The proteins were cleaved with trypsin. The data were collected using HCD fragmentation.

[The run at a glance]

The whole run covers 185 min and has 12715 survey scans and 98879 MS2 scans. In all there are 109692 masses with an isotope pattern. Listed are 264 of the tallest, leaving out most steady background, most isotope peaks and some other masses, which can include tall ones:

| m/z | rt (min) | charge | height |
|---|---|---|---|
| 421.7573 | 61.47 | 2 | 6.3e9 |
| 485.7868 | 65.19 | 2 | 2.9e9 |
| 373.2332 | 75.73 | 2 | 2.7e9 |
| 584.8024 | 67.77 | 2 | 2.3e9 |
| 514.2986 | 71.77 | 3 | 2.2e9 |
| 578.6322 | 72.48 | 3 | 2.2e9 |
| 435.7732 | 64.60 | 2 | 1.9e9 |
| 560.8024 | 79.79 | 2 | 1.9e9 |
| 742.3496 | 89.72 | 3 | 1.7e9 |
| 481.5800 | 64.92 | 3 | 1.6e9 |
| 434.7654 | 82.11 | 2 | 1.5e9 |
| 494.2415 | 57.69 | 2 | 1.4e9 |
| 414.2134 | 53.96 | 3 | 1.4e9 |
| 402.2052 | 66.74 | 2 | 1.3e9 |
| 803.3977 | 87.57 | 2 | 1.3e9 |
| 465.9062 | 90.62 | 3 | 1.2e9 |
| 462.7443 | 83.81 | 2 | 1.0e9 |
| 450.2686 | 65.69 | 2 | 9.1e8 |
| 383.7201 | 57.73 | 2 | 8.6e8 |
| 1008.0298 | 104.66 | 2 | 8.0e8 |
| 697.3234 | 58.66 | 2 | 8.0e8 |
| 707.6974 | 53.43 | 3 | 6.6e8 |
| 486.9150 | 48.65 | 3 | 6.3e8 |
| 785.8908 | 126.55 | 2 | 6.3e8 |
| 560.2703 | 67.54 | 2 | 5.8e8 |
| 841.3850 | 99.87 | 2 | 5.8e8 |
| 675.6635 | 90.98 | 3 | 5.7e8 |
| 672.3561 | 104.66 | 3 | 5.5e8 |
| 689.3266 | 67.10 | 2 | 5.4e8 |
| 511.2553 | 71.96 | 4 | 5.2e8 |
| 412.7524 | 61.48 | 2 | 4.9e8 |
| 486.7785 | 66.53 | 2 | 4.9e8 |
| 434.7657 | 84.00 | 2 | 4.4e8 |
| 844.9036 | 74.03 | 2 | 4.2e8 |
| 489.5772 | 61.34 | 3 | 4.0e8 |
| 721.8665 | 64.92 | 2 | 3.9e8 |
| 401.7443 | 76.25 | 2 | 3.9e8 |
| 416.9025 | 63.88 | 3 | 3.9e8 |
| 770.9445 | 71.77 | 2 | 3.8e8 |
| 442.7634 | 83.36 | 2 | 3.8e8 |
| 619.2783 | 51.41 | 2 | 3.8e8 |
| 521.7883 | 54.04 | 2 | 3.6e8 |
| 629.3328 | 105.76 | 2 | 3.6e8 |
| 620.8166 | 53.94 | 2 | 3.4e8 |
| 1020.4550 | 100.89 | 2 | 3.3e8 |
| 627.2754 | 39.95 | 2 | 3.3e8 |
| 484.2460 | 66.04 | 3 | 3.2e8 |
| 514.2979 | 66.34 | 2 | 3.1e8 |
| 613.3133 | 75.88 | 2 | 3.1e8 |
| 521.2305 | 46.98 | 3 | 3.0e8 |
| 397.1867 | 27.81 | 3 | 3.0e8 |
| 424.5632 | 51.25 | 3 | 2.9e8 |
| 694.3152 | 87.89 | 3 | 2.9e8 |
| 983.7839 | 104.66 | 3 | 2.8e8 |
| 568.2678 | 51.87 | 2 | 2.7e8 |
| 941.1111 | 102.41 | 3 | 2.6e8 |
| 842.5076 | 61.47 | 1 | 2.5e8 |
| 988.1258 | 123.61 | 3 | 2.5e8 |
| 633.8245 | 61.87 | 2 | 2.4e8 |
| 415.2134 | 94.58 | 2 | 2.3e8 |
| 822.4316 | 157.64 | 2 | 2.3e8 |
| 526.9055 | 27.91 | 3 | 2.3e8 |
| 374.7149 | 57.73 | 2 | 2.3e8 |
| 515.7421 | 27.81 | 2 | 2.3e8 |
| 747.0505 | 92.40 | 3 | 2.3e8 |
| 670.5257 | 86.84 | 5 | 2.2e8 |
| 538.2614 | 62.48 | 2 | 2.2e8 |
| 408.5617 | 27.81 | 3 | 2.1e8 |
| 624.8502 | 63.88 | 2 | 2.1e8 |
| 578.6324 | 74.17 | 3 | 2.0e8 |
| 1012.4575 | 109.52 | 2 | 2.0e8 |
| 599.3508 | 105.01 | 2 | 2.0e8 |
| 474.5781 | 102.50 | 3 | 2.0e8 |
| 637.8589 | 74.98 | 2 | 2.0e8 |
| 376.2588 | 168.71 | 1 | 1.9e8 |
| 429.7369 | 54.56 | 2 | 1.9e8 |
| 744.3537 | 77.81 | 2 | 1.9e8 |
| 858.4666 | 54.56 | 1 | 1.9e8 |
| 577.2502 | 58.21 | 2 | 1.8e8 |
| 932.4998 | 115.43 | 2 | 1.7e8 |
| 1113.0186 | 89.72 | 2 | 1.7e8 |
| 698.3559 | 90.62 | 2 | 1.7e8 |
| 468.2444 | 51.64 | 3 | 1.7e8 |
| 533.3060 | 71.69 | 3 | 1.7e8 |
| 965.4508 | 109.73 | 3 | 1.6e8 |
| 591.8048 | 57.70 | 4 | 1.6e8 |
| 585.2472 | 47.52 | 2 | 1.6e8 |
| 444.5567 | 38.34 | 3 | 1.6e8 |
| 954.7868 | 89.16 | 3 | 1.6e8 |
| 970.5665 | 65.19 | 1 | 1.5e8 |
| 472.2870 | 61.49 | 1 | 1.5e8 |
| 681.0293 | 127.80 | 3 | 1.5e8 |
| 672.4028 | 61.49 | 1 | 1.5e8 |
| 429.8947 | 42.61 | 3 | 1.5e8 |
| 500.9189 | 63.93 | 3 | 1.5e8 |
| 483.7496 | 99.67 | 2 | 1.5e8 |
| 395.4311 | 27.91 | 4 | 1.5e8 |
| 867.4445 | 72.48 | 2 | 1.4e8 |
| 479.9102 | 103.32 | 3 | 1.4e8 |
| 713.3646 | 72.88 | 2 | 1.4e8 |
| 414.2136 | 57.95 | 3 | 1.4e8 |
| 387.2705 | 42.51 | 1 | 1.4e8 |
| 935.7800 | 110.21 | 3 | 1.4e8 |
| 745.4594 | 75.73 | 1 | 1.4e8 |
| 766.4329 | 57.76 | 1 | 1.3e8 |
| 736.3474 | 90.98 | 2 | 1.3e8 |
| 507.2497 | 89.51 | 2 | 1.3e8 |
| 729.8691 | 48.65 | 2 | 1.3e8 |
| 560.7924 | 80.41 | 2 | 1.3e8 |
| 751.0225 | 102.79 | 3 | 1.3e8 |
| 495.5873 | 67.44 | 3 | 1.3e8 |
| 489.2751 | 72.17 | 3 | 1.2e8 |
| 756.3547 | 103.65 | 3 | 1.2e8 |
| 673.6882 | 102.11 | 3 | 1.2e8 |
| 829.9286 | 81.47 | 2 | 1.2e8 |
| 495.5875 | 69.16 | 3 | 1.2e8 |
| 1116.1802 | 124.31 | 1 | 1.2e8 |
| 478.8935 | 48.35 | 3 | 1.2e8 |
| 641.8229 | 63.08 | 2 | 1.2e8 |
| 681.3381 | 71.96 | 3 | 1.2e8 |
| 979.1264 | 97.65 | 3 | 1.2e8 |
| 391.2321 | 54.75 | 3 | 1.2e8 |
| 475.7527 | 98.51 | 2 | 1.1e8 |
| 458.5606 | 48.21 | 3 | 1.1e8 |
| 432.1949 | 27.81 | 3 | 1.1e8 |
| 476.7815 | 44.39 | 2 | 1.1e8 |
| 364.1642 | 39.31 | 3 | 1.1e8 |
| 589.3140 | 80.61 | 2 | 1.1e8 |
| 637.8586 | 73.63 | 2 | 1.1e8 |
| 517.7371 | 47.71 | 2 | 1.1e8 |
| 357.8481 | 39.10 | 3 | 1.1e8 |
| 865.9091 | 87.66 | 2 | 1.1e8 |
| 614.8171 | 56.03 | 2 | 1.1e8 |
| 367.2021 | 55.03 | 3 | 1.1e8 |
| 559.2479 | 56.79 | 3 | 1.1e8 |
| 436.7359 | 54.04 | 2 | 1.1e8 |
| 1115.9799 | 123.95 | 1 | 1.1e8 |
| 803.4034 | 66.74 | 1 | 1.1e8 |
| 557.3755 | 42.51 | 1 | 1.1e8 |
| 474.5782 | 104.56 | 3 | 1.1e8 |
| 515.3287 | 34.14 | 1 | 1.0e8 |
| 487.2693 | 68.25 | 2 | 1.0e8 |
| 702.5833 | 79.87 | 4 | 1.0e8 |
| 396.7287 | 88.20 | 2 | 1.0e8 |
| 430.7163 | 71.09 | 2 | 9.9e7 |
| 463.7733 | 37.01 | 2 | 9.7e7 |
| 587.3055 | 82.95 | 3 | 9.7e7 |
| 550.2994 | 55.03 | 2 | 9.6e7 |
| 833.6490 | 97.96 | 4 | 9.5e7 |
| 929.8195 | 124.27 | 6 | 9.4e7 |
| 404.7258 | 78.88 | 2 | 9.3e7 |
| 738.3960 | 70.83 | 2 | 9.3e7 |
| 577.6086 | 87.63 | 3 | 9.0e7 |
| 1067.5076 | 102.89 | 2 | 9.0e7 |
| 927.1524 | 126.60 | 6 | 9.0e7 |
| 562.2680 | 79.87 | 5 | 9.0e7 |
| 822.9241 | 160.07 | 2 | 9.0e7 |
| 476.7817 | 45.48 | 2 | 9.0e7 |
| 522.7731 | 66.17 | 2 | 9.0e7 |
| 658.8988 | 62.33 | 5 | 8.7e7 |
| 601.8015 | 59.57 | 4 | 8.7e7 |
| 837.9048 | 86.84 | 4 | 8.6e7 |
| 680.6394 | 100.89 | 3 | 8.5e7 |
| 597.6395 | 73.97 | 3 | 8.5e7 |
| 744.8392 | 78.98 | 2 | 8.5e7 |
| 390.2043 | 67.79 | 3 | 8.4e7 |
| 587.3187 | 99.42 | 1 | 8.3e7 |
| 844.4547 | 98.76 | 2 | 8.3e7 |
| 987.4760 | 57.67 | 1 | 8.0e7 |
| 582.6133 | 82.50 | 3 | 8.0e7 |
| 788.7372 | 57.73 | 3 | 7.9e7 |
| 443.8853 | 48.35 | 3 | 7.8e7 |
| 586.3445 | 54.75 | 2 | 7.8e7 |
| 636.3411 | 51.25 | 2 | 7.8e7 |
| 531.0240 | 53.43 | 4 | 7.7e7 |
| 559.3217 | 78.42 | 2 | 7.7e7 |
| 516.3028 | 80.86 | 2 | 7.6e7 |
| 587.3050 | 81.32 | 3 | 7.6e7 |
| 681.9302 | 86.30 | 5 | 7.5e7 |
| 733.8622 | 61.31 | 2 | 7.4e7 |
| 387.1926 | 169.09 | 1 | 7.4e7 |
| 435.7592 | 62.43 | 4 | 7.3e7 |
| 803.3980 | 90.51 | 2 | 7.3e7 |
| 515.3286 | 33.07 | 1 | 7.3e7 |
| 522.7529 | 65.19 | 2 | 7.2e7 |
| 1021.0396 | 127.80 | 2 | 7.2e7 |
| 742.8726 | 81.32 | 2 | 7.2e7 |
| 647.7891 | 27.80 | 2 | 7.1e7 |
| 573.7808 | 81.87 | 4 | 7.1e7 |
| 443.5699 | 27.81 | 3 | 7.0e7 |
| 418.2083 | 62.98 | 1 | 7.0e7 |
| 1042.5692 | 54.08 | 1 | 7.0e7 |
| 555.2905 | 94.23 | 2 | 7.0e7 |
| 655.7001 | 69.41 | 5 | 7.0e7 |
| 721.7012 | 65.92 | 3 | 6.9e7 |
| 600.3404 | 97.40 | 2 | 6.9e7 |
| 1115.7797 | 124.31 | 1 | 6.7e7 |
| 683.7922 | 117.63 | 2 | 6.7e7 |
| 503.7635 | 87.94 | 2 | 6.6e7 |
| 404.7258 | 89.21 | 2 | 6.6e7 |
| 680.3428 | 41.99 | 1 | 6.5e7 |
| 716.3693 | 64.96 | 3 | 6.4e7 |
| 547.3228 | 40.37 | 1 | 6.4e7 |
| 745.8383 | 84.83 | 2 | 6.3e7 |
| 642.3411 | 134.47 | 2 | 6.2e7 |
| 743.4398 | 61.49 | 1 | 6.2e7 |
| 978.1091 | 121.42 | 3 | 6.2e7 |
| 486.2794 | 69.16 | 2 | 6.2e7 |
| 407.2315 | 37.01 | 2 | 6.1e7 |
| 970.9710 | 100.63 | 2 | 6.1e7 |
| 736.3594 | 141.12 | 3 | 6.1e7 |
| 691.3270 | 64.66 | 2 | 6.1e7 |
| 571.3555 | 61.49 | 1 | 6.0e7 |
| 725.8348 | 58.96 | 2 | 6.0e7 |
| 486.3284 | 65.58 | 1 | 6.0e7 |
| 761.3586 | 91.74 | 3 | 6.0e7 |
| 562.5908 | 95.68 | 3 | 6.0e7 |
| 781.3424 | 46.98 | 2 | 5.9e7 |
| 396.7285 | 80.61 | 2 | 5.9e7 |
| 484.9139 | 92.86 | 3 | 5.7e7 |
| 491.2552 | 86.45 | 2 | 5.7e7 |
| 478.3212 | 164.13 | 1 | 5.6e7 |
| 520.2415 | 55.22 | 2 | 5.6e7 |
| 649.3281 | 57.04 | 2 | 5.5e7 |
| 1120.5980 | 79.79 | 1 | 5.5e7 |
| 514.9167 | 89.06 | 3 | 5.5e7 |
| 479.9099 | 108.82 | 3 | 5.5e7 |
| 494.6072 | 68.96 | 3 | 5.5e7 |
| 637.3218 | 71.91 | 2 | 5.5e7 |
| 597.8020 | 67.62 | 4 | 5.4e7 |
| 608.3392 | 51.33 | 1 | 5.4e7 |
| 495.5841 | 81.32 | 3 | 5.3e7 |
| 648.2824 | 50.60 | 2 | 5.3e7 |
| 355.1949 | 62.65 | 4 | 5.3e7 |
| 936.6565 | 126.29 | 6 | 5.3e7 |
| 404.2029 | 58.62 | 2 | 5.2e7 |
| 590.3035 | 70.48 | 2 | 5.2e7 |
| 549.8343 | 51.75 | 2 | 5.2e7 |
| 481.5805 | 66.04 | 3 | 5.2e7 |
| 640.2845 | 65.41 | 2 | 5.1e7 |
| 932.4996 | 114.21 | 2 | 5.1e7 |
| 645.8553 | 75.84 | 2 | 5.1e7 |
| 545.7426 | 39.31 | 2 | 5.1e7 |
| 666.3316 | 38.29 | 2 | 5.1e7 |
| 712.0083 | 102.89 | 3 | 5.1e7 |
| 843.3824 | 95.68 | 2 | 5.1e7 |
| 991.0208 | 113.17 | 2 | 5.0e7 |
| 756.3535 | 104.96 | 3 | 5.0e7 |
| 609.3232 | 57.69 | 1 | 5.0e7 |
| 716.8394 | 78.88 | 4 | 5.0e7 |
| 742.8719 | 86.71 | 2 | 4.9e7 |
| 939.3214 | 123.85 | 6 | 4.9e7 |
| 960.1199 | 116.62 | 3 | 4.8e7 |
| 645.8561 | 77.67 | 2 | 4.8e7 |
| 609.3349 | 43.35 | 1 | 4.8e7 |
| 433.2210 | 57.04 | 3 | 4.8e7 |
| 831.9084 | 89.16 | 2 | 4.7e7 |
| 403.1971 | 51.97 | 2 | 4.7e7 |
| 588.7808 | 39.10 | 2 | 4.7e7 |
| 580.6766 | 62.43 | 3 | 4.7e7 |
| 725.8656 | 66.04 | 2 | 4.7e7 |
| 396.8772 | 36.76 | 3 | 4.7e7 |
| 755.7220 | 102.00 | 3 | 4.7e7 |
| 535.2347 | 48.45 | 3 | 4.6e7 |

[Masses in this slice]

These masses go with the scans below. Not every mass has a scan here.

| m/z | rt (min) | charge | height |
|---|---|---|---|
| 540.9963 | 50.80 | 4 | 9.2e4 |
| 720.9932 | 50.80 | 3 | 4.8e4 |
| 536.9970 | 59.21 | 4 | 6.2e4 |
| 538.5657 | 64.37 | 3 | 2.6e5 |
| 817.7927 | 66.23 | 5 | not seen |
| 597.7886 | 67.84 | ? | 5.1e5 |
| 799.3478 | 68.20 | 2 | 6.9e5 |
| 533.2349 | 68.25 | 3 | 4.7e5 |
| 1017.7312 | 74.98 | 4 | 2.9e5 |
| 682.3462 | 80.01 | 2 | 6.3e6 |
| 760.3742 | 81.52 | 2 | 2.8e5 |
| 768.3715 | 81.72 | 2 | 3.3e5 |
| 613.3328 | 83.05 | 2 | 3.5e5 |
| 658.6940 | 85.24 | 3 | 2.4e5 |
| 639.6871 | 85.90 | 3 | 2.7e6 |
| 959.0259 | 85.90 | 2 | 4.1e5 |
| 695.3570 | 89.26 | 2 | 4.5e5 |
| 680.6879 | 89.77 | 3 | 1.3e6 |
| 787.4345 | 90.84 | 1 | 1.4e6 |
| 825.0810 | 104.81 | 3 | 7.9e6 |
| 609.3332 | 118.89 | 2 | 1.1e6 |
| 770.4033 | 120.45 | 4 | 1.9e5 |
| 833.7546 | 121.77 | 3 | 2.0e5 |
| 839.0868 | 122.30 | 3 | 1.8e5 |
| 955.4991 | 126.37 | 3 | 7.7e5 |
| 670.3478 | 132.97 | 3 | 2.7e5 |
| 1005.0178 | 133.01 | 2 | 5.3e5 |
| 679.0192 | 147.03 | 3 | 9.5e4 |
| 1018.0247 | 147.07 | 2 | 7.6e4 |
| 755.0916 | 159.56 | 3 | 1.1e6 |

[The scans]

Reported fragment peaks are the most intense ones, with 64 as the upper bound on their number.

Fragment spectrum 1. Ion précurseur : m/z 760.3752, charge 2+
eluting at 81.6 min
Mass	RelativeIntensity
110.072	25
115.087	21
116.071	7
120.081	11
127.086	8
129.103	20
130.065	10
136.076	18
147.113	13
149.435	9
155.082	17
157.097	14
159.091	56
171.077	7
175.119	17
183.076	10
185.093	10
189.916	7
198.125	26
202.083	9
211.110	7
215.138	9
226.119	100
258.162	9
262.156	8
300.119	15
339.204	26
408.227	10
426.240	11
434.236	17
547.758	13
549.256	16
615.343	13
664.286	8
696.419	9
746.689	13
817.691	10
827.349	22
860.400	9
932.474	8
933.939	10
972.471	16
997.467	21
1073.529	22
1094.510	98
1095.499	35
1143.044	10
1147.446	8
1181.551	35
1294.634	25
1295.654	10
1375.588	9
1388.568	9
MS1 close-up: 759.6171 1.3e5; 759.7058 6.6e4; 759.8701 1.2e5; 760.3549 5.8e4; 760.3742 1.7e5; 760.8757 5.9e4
Matched peaks: y1 +R (175.119); y4 +TSA (434.236); y5 +D (549.256); y6 +D (664.286); y7 +Y (827.349); y9 +GI (997.467); y10 +P (1094.510); y10²⁺ (547.758); y11 +S (1181.551); y12 +L (1294.634); b2 +[Delta:H(2)C(2)]-AQ (226.119); b3 +L (339.204); b4 +S (426.240); b4-H2O (408.227); a2 (198.125); PG-CO internal (127.086); PG internal (155.082); SP-CO internal (157.097); SP internal (185.093); Y immonium (136.076)
Best hit: [Delta:H(2)C(2)]-AQLSPGIYDDTSAR
Confidence: 0.85
Lower-ranked matches: none

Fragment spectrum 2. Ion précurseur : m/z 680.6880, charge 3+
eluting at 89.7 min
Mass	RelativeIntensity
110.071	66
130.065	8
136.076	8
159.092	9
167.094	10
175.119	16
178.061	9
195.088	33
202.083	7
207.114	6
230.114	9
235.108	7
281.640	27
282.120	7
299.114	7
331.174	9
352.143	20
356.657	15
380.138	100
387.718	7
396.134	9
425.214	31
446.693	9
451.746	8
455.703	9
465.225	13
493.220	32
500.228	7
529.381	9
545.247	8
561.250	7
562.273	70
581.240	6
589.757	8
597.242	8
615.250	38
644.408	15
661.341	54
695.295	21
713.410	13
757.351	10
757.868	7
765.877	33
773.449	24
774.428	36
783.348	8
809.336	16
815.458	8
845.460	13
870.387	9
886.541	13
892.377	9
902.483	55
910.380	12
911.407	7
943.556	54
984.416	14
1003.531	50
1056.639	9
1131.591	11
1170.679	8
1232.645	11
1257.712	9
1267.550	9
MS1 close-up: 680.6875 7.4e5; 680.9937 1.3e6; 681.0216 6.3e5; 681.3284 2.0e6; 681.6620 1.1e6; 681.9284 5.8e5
Matched peaks: y4 (529.381); y5 +D (644.408); y6 +E (773.449); y7 +L (886.541); y8 +G (943.556); y9 +L (1056.639); y10 +N (1170.679); y11 +S (1257.712); y13²⁺ +PA (713.410); b2 +GH (195.088); b3 +S (282.120); b5 +FA (500.228); b6 +D (615.250); b7²⁺ +P (356.657); b8 +A (783.348); b9 +S (870.387); b10 +N (984.416); b6-H2O (597.242); a2 (167.094); H immonium (110.071)
Best hit: GHSFADPASNLGLEDIIRK
Confidence: 0.99
Lower-ranked matches: none

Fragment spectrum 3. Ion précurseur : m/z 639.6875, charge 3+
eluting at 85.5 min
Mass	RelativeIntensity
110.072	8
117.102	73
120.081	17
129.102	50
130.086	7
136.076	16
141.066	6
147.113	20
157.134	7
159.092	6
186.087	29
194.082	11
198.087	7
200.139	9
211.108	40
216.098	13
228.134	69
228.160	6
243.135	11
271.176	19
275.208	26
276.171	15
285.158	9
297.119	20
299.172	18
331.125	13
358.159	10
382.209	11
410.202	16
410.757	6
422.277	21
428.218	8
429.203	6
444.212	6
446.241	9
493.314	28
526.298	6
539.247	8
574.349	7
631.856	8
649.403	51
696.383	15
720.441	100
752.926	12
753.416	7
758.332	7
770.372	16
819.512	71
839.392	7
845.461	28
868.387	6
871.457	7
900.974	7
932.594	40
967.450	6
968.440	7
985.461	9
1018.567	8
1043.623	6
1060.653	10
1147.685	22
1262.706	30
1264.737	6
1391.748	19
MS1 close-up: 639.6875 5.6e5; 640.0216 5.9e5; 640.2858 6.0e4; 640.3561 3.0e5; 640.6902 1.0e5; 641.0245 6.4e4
Matched peaks: y1 +K (147.113); y2 +K (275.208); y3 +F (422.277); y4 +A (493.314); y6 +GV (649.403); y7 +A (720.441); y8 +V (819.512); y9 +L (932.594); y10 +Q (1060.653); y11 +S (1147.685); y11²⁺ (574.349); y12 +D (1262.706); y12²⁺ (631.856); y13 +E (1391.748); y13²⁺ (696.383); y14²⁺ +L (752.926); y17²⁺ +GGA (845.461); b2 +VQ (228.134); b3 +G (285.158); b6 +GAL (526.298); b8 +ED (770.372); b10 +SQ (985.461); y1-H2O (129.102); y1-NH3 (130.086); y10-NH3 (1043.623); y18-NH3²⁺ (900.974); b2-NH3 (211.108); b9-H2O (839.392); b10-H2O (967.450); b10-NH3 (968.440); a2 (200.139); QG internal (186.087); SQ-H2O internal (198.087); SQ internal (216.098); LE internal (243.135); FK internal (276.171); GGAL internal (299.172); DSQ internal (331.125); LED internal (358.159); DSQL internal (444.212); F immonium (120.081)
Best hit: VQGGALEDSQLVAGVAFKK
Confidence: 0.99
Lower-ranked matches: none

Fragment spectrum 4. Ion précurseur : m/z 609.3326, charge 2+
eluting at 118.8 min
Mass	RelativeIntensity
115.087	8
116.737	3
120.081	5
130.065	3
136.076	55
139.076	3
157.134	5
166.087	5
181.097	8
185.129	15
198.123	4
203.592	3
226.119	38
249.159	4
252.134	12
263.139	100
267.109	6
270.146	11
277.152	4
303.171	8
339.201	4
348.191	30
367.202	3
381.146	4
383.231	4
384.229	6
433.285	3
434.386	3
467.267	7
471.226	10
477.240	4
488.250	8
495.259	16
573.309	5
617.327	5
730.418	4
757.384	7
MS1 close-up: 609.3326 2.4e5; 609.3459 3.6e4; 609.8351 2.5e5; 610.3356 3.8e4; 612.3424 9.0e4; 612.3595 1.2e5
Matched peaks: y1 +F (166.087); y2 +P (263.139); y4 +PQ (488.250); y7 +PTA (757.384); b2 +LA (185.129); b3 +Y (348.191); b7 (730.418); y4-NH3 (471.226); a2 (157.134); PQ-CO internal (198.123); PQ internal (226.119); YL-CO internal (249.159); PTA-H2O internal (252.134); PTA internal (270.146); YL internal (277.152); LPTA internal (383.231); PTAPQ internal (495.259); F immonium (120.081); Y immonium (136.076)
Best hit: LAYLPTAPQPF
Confidence: 0.99
Lower-ranked matches: none

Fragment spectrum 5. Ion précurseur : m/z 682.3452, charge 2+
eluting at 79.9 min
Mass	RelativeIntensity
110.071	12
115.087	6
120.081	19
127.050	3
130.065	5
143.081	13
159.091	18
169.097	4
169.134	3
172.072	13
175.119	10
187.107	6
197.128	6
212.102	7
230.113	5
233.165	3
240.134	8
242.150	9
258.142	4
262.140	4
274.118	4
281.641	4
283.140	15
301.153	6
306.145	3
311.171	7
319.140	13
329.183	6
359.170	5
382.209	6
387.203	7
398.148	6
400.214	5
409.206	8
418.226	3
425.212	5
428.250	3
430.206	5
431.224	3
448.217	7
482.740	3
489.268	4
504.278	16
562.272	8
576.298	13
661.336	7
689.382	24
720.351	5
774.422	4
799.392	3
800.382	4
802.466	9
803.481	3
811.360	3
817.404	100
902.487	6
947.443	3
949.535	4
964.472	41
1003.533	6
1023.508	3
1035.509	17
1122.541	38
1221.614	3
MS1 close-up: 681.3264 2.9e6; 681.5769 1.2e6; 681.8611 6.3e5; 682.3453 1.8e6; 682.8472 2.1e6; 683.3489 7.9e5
Matched peaks: y1 +R (175.119); y4 +SLE (504.278); y6 +TD (720.351); y7 +P (817.404); y7²⁺ (409.206); y8 +F (964.472); y8²⁺ (482.740); y9 +A (1035.509); y10 +S (1122.541); y11 +V (1221.614); b2 +AA (143.081); b3 +V (242.150); b4 +S (329.183); b10 (947.443); y7-H2O (799.392); y7-NH3 (800.382); b4-H2O (311.171); b5-H2O (382.209); a2 (115.087); VS-H2O internal (169.097); VS internal (187.107); SAF internal (306.145); F immonium (120.081)
Best hit: AAVSAFPTDSLER
Confidence: 0.99
Lower-ranked matches: none

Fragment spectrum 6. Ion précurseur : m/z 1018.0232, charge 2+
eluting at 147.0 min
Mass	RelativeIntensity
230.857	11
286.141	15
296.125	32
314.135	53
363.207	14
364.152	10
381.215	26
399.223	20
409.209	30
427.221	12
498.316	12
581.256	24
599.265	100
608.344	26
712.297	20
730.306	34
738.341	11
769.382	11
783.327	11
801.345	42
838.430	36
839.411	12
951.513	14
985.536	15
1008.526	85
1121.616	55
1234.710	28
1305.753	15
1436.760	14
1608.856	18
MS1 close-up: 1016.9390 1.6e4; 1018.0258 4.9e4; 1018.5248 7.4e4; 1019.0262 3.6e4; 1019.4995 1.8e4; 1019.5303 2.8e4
Matched peaks: y5 (608.344); y7 +TE (838.430); y8 +I (951.513); y9 +G (1008.526); y10 +L (1121.616); y11 +I (1234.710); y12 +A (1305.753); y13 +M (1436.760); y15 +GD (1608.856); b3 +[Delta:H(2)C(2)]-EGT (314.135); b4 +I (427.221); b6 +GD (599.265); b7 +M (730.306); b8 +A (801.345); b3-H2O (296.125); b4-H2O (409.209); b6-H2O (581.256); b7-H2O (712.297); b8-H2O (783.327); a3 (286.141); a4 (399.223); ESF internal (364.152)
Best hit: [Delta:H(2)C(2)]-EGTIGDMAILGITESFQVK
Confidence: 0.90
Lower-ranked matches: none

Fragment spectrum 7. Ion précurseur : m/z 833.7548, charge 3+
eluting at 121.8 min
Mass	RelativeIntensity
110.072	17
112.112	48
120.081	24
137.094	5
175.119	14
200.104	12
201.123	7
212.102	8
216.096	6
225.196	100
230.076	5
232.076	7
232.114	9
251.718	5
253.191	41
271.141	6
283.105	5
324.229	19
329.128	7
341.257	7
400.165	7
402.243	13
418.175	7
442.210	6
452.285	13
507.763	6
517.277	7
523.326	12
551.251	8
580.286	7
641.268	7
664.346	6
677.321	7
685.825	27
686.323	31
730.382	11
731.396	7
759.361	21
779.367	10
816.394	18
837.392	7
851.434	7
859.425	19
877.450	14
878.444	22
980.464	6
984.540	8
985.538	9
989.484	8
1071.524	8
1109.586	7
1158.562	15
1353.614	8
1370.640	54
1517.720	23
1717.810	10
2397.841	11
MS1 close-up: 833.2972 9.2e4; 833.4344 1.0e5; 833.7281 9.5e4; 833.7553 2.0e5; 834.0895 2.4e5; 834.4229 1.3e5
Matched peaks: y1 +R (175.119); y3 +NI (402.243); y4 +D (517.277); y6 +NV (730.382); y7 +F (877.450); y8²⁺ +H (507.763); y9 +G (1071.524); y10 +S (1158.562); y12 +PD (1370.640); y12²⁺ (685.825); y13 +F (1517.720); y13²⁺ (759.361); y15 +SI (1717.810); y15²⁺ (859.425); b2 +[Delta:H(2)C(2)]-LI (253.191); b3 +A (324.229); b4 +Q (452.285); b5 +A (523.326); y12-NH3 (1353.614); y12-NH3²⁺ (677.321); y17-NH3²⁺ (980.464); b8-H2O (851.434); a1 (112.112); a2 (225.196); AQ internal (200.104); SI internal (201.123); DN internal (230.076); AC[Carbamidomethyl] internal (232.076); AQA internal (271.141); AC[Carbamidomethyl]VS internal (418.175); PDSGHF internal (641.268); H immonium (110.072); F immonium (120.081); y12²⁺ iso1 (686.323)
Best hit: [Delta:H(2)C(2)]-LIAQAC[Carbamidomethyl]VSIFPDSGHFNVDNIR
Confidence: 0.85
Lower-ranked matches: none

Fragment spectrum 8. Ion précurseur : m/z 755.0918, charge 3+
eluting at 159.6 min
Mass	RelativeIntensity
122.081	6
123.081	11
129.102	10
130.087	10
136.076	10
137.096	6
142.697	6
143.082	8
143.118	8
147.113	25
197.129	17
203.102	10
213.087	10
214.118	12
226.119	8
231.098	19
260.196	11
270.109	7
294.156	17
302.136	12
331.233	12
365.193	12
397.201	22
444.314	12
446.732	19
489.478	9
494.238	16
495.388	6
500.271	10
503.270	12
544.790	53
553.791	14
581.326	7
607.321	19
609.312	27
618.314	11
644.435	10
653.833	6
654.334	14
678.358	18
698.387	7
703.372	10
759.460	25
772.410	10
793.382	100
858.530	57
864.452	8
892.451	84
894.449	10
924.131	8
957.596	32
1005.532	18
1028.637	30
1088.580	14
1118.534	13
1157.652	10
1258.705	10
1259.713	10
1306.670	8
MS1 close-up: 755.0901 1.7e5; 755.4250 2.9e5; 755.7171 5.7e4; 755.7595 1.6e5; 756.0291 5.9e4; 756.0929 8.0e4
Matched peaks: y1 +K (147.113); y2 +I (260.196); y3 +A (331.233); y4 +L (444.314); y6 +SI (644.435); y7 +D (759.460); y8 +V (858.530); y9 +V (957.596); y10 +A (1028.637); y12 +TE (1258.705); b2 +[Carbamidomethyl]-VH (294.156); b3 +A (365.193); b4 +E (494.238); b5 +L (607.321); b6 +A (678.358); b7 +D (793.382); b7²⁺ (397.201); b8 +V (892.451); b8²⁺ (446.732); b9 +L (1005.532); b9²⁺ (503.270); b10²⁺ +T (553.791); b11²⁺ +E (618.314); b12 +A (1306.670); b12²⁺ (653.833); b13²⁺ +V (703.372); y1-NH3 (130.087); b10-H2O (1088.580); b10-H2O²⁺ (544.790); b11-H2O²⁺ (609.312); a1 (129.102); a8 (864.452); TE-CO internal (203.102); TE-H2O internal (213.087); TE internal (231.098); TEA internal (302.136); y12 iso1 (1259.713)
Best hit: [Carbamidomethyl]-VHAELADVLTEAVVDSILAIK
Confidence: 0.40
Lower-ranked matches: VH[Carbamidomethyl]AELADVLTEAVVDSILAIK 0.30
These differ only in where the modification sits.

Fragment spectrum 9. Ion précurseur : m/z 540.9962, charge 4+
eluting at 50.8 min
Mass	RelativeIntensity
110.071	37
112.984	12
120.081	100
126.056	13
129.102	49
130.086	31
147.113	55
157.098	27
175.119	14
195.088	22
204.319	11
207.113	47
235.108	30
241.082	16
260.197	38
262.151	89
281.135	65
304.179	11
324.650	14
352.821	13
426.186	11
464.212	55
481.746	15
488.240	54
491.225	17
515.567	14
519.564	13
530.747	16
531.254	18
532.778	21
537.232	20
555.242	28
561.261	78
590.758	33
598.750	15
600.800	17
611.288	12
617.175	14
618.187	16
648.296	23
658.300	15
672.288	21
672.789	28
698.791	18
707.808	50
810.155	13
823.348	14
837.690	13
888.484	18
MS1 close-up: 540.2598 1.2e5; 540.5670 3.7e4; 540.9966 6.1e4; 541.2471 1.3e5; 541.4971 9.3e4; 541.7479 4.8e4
Matched peaks: y1 +R (175.119); y2 +S (262.151); y4 +SD (464.212); y5 +P (561.261); y5²⁺ (281.135); y6 +S (648.296); y6²⁺ (324.650); b2 +FS (235.108); b12²⁺ (672.288); b13²⁺ +A (707.808); a2 (207.113); H immonium (110.071); F immonium (120.081); b12²⁺ iso1 (672.789)
Best hit: FSPSHSSM[Oxidation]SHLEAVSPSDSR
Confidence: 0.90
Lower-ranked matches: none

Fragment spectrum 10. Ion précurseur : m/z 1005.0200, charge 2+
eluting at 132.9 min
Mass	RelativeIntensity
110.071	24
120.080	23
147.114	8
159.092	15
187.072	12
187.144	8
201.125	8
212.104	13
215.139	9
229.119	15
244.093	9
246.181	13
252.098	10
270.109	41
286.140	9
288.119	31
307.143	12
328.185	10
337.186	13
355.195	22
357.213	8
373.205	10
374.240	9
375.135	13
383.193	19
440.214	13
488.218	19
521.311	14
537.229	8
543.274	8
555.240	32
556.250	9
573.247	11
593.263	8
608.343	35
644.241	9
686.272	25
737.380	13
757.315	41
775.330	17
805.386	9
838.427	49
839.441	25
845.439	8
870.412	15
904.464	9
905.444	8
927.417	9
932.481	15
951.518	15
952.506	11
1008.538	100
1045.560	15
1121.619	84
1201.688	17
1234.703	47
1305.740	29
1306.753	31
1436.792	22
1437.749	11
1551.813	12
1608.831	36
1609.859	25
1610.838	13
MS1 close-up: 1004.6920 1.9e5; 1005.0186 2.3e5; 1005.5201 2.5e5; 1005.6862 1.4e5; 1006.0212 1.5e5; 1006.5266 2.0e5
Relative to scan 6, the neutral mass is about 26.01 Da lighter. The peaks in common include that scan's y5, y7, y8, y9, y10, y11, y12 and y15. Moved by the same mass: scan 6's b6 to 573.247, b8 to 775.330.
Matched peaks: y1 +K (147.114); y2 +V (246.181); y3 +Q (374.240); y4 +F (521.311); y5 +S (608.343); y6 +E (737.380); y7 +T (838.427); y8 +I (951.518); y9 +G (1008.538); y10 +L (1121.619); y11 +I (1234.703); y12 +A (1305.740); y13 +M (1436.792); y14 +D (1551.813); y15 +G (1608.831); b2 +EG (187.072); b3 +T (288.119); b6 +IGD (573.247); b8 +MA (775.330); y3-NH3 (357.213); b3-H2O (270.109); b4-H2O (383.193); b5-H2O (440.214); b6-H2O (555.240); b7-H2O (686.272); b8-H2O (757.315); b9-H2O (870.412); TI-CO internal (187.144); TI internal (215.139); IGD internal (286.140); GDMA internal (375.135); F immonium (120.080); y12 iso1 (1306.753)
Best hit: EGTIGDMAILGITESFQVK
Confidence: 0.99
Lower-ranked matches: none

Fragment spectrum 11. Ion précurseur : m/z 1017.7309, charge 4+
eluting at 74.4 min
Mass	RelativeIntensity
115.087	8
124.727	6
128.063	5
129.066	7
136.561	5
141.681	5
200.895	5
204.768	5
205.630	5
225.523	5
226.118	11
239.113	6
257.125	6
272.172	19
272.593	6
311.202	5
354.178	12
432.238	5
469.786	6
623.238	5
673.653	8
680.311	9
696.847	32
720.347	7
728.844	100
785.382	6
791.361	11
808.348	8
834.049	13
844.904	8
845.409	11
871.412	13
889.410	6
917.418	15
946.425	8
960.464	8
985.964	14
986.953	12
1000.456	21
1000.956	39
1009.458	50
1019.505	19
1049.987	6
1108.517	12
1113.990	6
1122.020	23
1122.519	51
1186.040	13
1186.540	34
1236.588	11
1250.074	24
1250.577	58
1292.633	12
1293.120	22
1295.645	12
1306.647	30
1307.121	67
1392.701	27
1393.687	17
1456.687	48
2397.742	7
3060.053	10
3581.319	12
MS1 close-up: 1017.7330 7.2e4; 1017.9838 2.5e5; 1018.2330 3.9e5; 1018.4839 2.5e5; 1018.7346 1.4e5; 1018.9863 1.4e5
Matched peaks: y2 +PR (272.172); y8 (889.410); y9 +A (960.464); y13²⁺ (680.311); y14 +P (1456.687); y14²⁺ (728.844); y15²⁺ +L (785.382); b7 (808.348); b15²⁺ (917.418); b17²⁺ +PS (1009.458); b19²⁺ +PQ (1122.020); b20²⁺ +Q (1186.040); b21²⁺ +Q (1250.074); b22³⁺ +L (871.412); b30³⁺ (1122.519); y14-CH4SO²⁺ (696.847); y14-NH3²⁺ (720.347); y26-H2O²⁺ (1393.687); b17-H2O²⁺ (1000.456); b17-NH3²⁺ (1000.956); PQ internal (226.118); QQ internal (257.125); PQQ internal (354.178); b20²⁺ iso1 (1186.540); b21²⁺ iso1 (1250.577)
Best hit: [Gln->pyro-Glu]-QYEGPLHHYRPQQESPSPQQQLPPSSQAEGM[Oxidation]GQVPR
Confidence: 0.90
Lower-ranked matches: none

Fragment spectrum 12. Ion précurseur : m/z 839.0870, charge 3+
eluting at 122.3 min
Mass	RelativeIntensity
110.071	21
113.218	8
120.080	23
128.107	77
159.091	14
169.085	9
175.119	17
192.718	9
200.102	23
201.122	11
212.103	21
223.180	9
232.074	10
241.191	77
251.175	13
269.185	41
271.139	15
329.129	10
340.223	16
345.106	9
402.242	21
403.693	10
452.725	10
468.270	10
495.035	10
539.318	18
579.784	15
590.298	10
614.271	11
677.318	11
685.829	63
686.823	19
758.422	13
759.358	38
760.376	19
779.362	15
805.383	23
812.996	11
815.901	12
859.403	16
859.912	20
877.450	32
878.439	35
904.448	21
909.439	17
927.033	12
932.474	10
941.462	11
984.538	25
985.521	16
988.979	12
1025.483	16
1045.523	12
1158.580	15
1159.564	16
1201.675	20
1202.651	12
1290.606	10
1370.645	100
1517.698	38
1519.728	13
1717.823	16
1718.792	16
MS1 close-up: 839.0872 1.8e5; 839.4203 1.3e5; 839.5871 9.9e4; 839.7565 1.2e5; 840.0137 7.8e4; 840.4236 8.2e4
Against scan 7, the neutral mass is about 16.00 Da heavier. The peaks in common include that scan's y1, y3, y7, y12, y12²⁺, y13, y13²⁺ and y15. Shifted by that mass: scan 7's b2 to 269.185, b3 to 340.223, b5 to 539.318.
Matched peaks: y1 +R (175.119); y3 +NI (402.242); y7 (877.450); y10²⁺ +SGH (579.784); y12 +PD (1370.645); y12²⁺ (685.829); y13 +F (1517.698); y13²⁺ (759.358); y14²⁺ +I (815.901); y15 +S (1717.823); y17²⁺ +C[Carbamidomethyl]V (988.979); b2 +[Acetyl]-LI (269.185); b3 +A (340.223); b5 +QA (539.318); y12-NH3²⁺ (677.318); b2-H2O (251.175); b17-H2O²⁺ (941.462); a1 (128.107); a2 (241.191); AQ internal (200.102); SI internal (201.122); AC[Carbamidomethyl] internal (232.074); AQA internal (271.139); H immonium (110.071); F immonium (120.080)
Best hit: [Acetyl]-LIAQAC[Carbamidomethyl]VSIFPDSGHFNVDNIR
Confidence: 0.80
Lower-ranked matches: none

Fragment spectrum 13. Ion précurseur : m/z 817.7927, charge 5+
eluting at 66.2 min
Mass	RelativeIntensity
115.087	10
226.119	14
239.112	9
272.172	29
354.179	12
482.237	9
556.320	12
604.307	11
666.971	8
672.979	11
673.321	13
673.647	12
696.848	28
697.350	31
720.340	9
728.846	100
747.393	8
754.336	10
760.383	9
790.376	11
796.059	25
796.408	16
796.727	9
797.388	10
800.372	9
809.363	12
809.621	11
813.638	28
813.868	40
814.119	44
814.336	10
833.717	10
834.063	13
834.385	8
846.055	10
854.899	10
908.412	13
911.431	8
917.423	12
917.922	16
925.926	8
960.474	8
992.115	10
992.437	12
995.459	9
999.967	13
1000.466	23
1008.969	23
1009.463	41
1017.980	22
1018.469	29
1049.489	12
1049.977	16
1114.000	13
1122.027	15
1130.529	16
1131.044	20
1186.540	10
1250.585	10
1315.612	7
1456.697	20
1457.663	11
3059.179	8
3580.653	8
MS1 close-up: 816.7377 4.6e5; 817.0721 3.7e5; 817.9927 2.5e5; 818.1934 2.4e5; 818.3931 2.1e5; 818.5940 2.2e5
Against scan 11, the neutral mass is about 17.03 Da heavier. The peaks in common include that scan's y2, y9, y14 and y14²⁺. Shifted by that mass, divided by the ion's charge: that scan's b15²⁺ to 925.926, b17²⁺ to 1017.980, b19²⁺ to 1130.529.
Matched peaks: y2 +PR (272.172); y5 +GQV (556.320); y7 +GM[Oxidation] (760.383); y9 +AE (960.474); y14 (1456.697); y14²⁺ (728.846); b15²⁺ (925.926); b17²⁺ +PS (1017.980); b19²⁺ +PQ (1130.529); y14-CH4SO²⁺ (696.848); y14-NH3²⁺ (720.340); b15-NH3²⁺ (917.423); b17-H2O²⁺ (1008.969); b17-NH3²⁺ (1009.463); b19-NH3²⁺ (1122.027); PQQ internal (354.179); PQQQ internal (482.237); y14-CH4SO²⁺ iso1 (697.350); b15-NH3²⁺ iso1 (917.922)
Best hit: QYEGPLHHYRPQQESPSPQQQLPPSSQAEGM[Oxidation]GQVPR
Confidence: 0.60
Lower-ranked matches: none

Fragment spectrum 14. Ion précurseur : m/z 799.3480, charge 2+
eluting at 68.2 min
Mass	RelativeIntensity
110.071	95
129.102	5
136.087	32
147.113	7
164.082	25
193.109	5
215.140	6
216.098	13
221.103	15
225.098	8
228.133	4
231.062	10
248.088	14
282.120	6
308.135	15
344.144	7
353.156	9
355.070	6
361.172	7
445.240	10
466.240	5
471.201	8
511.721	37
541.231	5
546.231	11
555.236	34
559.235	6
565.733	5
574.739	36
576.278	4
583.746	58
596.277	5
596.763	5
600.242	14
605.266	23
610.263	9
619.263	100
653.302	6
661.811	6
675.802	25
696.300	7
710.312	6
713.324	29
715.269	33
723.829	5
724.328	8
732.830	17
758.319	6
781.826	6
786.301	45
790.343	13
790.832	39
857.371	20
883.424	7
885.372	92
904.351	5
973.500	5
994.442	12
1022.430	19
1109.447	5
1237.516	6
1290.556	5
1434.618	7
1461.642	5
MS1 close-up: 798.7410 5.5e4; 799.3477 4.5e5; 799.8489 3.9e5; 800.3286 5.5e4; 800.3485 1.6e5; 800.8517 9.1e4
Matched peaks: y2 +ND (248.088); y3 +L (361.172); y7 (713.324); y9 +AV (883.424); y12 +YED (1290.556); y14 +GS (1434.618); b1 +[Delta:H(2)C(2)]-H (164.082); b2 +G (221.103); b3 +S (308.135); b4 +Y (471.201); b5 +E (600.242); b6 +D (715.269); b7 +A (786.301); b8 +V (885.372); b9 +H (1022.430); b9²⁺ (511.721); b10 +S (1109.447); b10²⁺ (555.236); b11²⁺ +G (583.746); b12 +A (1237.516); b12²⁺ (619.263); b13²⁺ +L (675.802); b14²⁺ +N (732.830); y2-NH3 (231.062); y3-NH3 (344.144); y6-NH3 (559.235); y7-NH3 (696.300); b10-H2O²⁺ (546.231); b11-H2O²⁺ (574.739); b12-H2O²⁺ (610.263); b14-H2O²⁺ (723.829); a1 (136.087); a2 (193.109); a9 (994.442); prec-H2O²⁺ (790.343); prec-NH3²⁺ (790.832); SGA internal (216.098); HS internal (225.098); LN internal (228.133); HSG internal (282.120); HSGA internal (353.156); H immonium (110.071)
Best hit: [Delta:H(2)C(2)]-HGSYEDAVHSGALND
Confidence: 0.85
Lower-ranked matches: none

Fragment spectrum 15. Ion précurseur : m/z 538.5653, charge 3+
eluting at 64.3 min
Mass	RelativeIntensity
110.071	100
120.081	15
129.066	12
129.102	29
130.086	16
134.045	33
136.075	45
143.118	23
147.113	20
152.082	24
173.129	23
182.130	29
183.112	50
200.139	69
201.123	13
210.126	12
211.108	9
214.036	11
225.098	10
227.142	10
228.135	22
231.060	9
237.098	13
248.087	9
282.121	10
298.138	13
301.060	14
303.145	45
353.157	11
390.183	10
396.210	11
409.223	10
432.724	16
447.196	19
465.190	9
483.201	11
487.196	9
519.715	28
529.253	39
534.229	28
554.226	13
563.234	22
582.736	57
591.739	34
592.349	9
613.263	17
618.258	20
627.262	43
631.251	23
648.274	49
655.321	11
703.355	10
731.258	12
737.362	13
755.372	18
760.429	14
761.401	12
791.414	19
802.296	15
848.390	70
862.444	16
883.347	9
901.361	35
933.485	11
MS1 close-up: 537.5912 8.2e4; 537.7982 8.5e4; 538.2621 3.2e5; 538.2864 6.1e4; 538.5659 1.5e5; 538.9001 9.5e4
Relative to scan 14, the neutral mass is about 15.99 Da heavier. Shared peaks include that scan's y2. Moved by the same mass: that scan's b2 to 237.098, b4 to 487.196, b6 to 731.258, b7 to 802.296, b8 to 901.361.
Matched peaks: y1 +D (134.045); y2 +N (248.087); b2 +[Acetyl]-HG (237.098); b4 +SY (487.196); b6 +ED (731.258); b7 +A (802.296); b8 +V (901.361); b9²⁺ +H (519.715); b10²⁺ +S (563.234); b11²⁺ +G (591.739); b12²⁺ +A (627.262); y2-NH3 (231.060); b8-H2O (883.347); b10-H2O²⁺ (554.226); b11-H2O²⁺ (582.736); b12-H2O²⁺ (618.258); a1 (152.082); HSG internal (282.121); HSGA internal (353.157); H immonium (110.071); Y immonium (136.075)
Best hit: [Acetyl]-HGSYEDAVHSGALND
Confidence: 0.60
Lower-ranked matches: none

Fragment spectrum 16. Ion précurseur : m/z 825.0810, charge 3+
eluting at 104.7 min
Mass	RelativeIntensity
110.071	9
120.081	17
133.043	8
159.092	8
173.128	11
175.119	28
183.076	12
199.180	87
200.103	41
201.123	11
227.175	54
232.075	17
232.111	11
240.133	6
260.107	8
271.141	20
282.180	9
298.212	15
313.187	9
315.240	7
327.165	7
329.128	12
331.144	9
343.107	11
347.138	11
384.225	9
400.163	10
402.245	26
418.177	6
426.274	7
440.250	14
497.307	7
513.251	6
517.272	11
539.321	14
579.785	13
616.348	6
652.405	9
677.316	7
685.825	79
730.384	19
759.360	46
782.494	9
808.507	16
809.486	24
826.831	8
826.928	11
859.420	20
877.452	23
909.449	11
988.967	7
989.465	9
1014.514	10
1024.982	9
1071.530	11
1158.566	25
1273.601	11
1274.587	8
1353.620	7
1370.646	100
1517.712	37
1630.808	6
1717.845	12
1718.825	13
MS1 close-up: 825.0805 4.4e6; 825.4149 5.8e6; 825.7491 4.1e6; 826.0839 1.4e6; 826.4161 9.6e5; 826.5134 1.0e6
Relative to scan 7, the neutral mass is about 26.02 Da lighter. Recurring here: scan 7's y9, y10, y12, y12²⁺, y13, y13²⁺, y15 and y15²⁺. Shifted by that mass: scan 7's b2 to 227.175, b3 to 298.212, b4 to 426.274, b5 to 497.307.
Matched peaks: y1 +R (175.119); y3 +NI (402.245); y4 +D (517.272); y5 +V (616.348); y6 +N (730.384); y7 +F (877.452); y8 +H (1014.514); y9 +G (1071.530); y10 +S (1158.566); y10²⁺ (579.785); y11 +D (1273.601); y12 +P (1370.646); y12²⁺ (685.825); y13 +F (1517.712); y13²⁺ (759.360); y14 +I (1630.808); y15 +S (1717.845); y15²⁺ (859.420); y17²⁺ +C[Carbamidomethyl]V (988.967); b2 +LI (227.175); b3 +A (298.212); b4 +Q (426.274); b5 +A (497.307); y12-NH3 (1353.620); y12-NH3²⁺ (677.316); a2 (199.180); SI-CO internal (173.128); AQ internal (200.103); SI internal (201.123); AC[Carbamidomethyl] internal (232.075); C[Carbamidomethyl]V-CO internal (232.111); C[Carbamidomethyl]V internal (260.107); AQA internal (271.141); IAQ internal (313.187); C[Carbamidomethyl]VS-H2O internal (329.128); AC[Carbamidomethyl]V internal (331.144); C[Carbamidomethyl]VS internal (347.138); IAQA internal (384.225); AC[Carbamidomethyl]VS internal (418.177); H immonium (110.071); F immonium (120.081); C(cam) immonium (133.043); y17²⁺ iso1 (989.465)
Best hit: LIAQAC[Carbamidomethyl]VSIFPDSGHFNVDNIR
Confidence: 0.99
Lower-ranked matches: none

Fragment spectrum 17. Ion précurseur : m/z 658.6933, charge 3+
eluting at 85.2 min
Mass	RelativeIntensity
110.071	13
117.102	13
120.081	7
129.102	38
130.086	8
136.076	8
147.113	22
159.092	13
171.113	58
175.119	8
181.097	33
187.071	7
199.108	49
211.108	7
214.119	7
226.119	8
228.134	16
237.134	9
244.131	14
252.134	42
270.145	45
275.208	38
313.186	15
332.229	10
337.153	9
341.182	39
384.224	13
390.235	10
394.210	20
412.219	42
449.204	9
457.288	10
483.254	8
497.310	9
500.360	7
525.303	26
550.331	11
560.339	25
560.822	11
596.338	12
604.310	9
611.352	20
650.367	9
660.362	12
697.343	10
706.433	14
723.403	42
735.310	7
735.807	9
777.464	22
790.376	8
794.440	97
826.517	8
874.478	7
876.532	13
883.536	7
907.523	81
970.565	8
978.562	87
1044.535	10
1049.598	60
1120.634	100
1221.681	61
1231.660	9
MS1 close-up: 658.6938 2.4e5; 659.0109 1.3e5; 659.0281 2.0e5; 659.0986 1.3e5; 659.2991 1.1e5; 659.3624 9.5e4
Matched peaks: y1 +K (147.113); y2 +K[Carbamidomethyl] (332.229); y4 +AF (550.331); y6 +GV (706.433); y7 +A (777.464); y8 +V (876.532); y12²⁺ (660.362); b2 +VQ (228.134); y1-H2O (129.102); y1-NH3 (130.086); b2-NH3 (211.108); F immonium (120.081)
Best hit: VQGGALEDSQLVAGVAFK[Carbamidomethyl]K
Confidence: 0.35
Lower-ranked matches: none

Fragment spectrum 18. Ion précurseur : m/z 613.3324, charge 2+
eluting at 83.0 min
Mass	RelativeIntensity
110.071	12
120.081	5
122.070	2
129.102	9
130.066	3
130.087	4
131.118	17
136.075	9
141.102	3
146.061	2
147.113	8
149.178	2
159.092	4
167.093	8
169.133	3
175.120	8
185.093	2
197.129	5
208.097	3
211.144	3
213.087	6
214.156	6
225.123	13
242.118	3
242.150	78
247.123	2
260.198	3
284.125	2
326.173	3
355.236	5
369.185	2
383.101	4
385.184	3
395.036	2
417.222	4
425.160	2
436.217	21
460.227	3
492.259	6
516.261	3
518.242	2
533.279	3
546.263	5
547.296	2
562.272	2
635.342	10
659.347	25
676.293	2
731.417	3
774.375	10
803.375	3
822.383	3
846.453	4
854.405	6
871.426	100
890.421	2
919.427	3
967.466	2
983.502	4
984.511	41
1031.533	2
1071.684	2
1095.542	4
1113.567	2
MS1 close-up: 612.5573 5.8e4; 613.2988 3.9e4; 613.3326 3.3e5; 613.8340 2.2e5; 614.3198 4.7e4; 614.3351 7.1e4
Matched peaks: y1 +R (175.120); y3 +NQ (417.222); y4 +E (546.263); y5 +L (659.347); y6 +D (774.375); y7 +P (871.426); y7²⁺ (436.217); y8 +L (984.511); b2 +IQ (242.150); b3 +L (355.236); y7-NH3 (854.405); y9-NH3 (1095.542); b2-NH3 (225.123); a2 (214.156); PD-CO internal (185.093); LP internal (211.144); PD internal (213.087); LPD internal (326.173)
Best hit: IQLPDLENQR
Confidence: 0.99
Lower-ranked matches: none

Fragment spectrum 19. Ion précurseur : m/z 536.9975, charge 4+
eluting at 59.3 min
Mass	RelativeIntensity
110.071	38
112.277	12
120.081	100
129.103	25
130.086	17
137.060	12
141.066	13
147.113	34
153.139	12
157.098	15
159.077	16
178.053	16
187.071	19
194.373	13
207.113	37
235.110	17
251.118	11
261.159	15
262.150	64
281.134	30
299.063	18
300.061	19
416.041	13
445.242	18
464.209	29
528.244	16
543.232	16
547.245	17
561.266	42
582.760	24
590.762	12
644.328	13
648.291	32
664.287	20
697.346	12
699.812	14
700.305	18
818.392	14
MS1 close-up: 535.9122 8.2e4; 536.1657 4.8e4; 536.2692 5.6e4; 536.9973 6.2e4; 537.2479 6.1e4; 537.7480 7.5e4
Compared with scan 9, this peptide measures about 15.99 Da lighter. Recurring here: scan 9's b2, y2, y4, y5, y5²⁺ and y6. Shifted by that mass, divided by the ion's charge: that scan's b12²⁺ to 664.287, b13²⁺ to 699.812.
Matched peaks: y2 +SR (262.150); y4 +SD (464.209); y5 +P (561.266); y5²⁺ (281.134); y6 +S (648.291); y8 +AV (818.392); b2 +FS (235.110); b10²⁺ (543.232); b12²⁺ +LE (664.287); b13²⁺ +A (699.812); b11-H2O²⁺ (590.762); a2 (207.113); H immonium (110.071); F immonium (120.081)
Best hit: FSPSHSSMSHLEAVSPSDSR
Confidence: 0.90
Lower-ranked matches: none

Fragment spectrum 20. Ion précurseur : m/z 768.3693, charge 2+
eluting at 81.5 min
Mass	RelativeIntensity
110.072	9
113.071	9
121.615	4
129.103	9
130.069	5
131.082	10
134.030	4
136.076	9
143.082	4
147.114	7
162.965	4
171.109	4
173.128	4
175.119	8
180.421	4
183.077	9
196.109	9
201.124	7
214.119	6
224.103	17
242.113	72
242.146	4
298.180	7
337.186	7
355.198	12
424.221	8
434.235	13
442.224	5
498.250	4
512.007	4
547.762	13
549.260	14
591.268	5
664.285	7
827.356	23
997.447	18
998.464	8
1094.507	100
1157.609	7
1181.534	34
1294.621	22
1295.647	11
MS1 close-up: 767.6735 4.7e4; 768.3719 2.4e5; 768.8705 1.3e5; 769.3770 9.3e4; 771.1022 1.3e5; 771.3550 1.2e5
Compared with scan 1, this peptide measures about 15.99 Da heavier. Shared peaks include scan 1's y5, y6, y7, y9, y10, y10²⁺, y11 and y12. Moved by the same mass: that scan's b2 to 242.113, b3 to 355.198, b4 to 442.224.
Matched peaks: y1 +R (175.119); y4 +TSA (434.235); y5 +D (549.260); y6 +D (664.285); y7 +Y (827.356); y9 +GI (997.447); y10 +P (1094.507); y10²⁺ (547.762); y11 +S (1181.534); y11²⁺ (591.268); y12 +L (1294.621); b2 +[Acetyl]-AQ (242.113); b3 +L (355.198); b4 +S (442.224); b2-H2O (224.103); b3-H2O (337.186); b4-H2O (424.221); a2 (214.119); LS-CO internal (173.128); LS internal (201.124); Y immonium (136.076)
Best hit: [Acetyl]-AQLSPGIYDDTSAR
Confidence: 0.75
Lower-ranked matches: none

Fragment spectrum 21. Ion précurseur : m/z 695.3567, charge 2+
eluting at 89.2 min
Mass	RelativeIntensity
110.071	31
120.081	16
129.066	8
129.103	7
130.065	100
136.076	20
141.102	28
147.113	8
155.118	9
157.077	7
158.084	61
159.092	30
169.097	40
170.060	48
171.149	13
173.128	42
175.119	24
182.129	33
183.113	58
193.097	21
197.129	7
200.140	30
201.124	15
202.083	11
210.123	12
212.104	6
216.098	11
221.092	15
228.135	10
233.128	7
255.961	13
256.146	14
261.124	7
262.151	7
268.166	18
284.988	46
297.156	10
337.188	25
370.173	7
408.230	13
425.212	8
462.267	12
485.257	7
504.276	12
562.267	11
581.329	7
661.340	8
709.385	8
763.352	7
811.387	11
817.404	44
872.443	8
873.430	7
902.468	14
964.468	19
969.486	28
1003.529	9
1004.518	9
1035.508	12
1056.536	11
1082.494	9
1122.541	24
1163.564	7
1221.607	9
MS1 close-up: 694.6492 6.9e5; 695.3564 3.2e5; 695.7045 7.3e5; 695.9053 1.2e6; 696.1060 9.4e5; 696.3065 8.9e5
Compared with scan 5, the neutral mass is about 26.02 Da heavier. The peaks in common include that scan's y1, y4, y7, y8, y9, y10 and y11. Moved by the same mass: scan 5's b3 to 268.166.
Matched peaks: y1 +R (175.119); y4 +SLE (504.276); y7 +PTD (817.404); y8 +F (964.468); y9 +A (1035.508); y10 +S (1122.541); y11 +V (1221.607); b2 +[Delta:H(2)C(2)]-AA (169.097); b3 +V (268.166); b4-H2O (337.188); a2 (141.102); F immonium (120.081)
Best hit: [Delta:H(2)C(2)]-AAVSAFPTDSLER
Confidence: 0.80
Lower-ranked matches: none

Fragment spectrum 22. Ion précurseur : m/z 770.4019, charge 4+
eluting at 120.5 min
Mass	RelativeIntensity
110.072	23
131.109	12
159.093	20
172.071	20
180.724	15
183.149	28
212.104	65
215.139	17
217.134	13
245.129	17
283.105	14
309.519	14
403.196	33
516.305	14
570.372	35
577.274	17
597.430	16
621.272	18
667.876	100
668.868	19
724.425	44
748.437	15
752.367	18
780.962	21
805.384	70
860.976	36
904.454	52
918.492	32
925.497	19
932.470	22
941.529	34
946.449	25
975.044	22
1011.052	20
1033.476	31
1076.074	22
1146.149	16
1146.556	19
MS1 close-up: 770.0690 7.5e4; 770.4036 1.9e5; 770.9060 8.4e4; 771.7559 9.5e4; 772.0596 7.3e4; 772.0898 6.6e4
Matched peaks: y4 (570.372); y11²⁺ (667.876); y12²⁺ +L (724.425); y13²⁺ +I (780.962); y14²⁺ +C[Carbamidomethyl] (860.976); y15²⁺ +D (918.492); y16²⁺ +L (975.044)
Best hit: DGNASGTTLLEALDC[Carbamidomethyl]ILPPTRPTDK[Carbamidomethyl]PLR
Confidence: 0.35
Lower-ranked matches: none

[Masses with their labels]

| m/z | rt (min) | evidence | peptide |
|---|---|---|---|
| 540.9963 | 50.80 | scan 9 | FSPSHSSM[Oxidation]SHLEAVSPSDSR |
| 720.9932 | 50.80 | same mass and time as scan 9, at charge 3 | FSPSHSSM[Oxidation]SHLEAVSPSDSR |
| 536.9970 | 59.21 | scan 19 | FSPSHSSMSHLEAVSPSDSR |
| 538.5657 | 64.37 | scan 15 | [Acetyl]-HGSYEDAVHSGALND (uncertain) |
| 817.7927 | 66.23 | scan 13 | QYEGPLHHYRPQQESPSPQQQLPPSSQAEGM[Oxidation]GQVPR (uncertain) |
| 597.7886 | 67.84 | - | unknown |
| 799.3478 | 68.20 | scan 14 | [Delta:H(2)C(2)]-HGSYEDAVHSGALND |
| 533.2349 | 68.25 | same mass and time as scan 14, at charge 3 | [Delta:H(2)C(2)]-HGSYEDAVHSGALND |
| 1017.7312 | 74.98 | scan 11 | [Gln->pyro-Glu]-QYEGPLHHYRPQQESPSPQQQLPPSSQAEGM[Oxidation]GQVPR |
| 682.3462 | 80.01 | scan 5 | AAVSAFPTDSLER |
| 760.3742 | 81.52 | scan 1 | [Delta:H(2)C(2)]-AQLSPGIYDDTSAR |
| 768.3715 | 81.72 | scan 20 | [Acetyl]-AQLSPGIYDDTSAR (uncertain) |
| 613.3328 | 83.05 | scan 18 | IQLPDLENQR |
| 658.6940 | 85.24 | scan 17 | VQGGALEDSQLVAGVAFK[Carbamidomethyl]K (only a guess) |
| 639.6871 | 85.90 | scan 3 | VQGGALEDSQLVAGVAFKK |
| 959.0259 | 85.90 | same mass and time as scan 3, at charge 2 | VQGGALEDSQLVAGVAFKK |
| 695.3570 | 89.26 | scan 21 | [Delta:H(2)C(2)]-AAVSAFPTDSLER (uncertain) |
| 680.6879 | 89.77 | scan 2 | GHSFADPASNLGLEDIIRK |
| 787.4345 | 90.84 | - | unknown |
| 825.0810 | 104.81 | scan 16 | LIAQAC[Carbamidomethyl]VSIFPDSGHFNVDNIR |
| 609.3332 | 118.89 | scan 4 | LAYLPTAPQPF |
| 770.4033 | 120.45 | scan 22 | DGNASGTTLLEALDC[Carbamidomethyl]ILPPTRPTDK[Carbamidomethyl]PLR (only a guess) |
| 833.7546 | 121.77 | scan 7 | [Delta:H(2)C(2)]-LIAQAC[Carbamidomethyl]VSIFPDSGHFNVDNIR |
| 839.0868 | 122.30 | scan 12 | [Acetyl]-LIAQAC[Carbamidomethyl]VSIFPDSGHFNVDNIR (uncertain) |
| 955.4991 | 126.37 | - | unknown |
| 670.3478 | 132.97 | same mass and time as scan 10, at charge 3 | EGTIGDMAILGITESFQVK |
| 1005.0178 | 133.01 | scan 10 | EGTIGDMAILGITESFQVK |
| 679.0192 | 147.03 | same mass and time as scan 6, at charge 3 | [Delta:H(2)C(2)]-EGTIGDMAILGITESFQVK |
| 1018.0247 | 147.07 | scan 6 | [Delta:H(2)C(2)]-EGTIGDMAILGITESFQVK |
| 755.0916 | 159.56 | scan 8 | [Carbamidomethyl]-VHAELADVLTEAVVDSILAIK (only a guess) |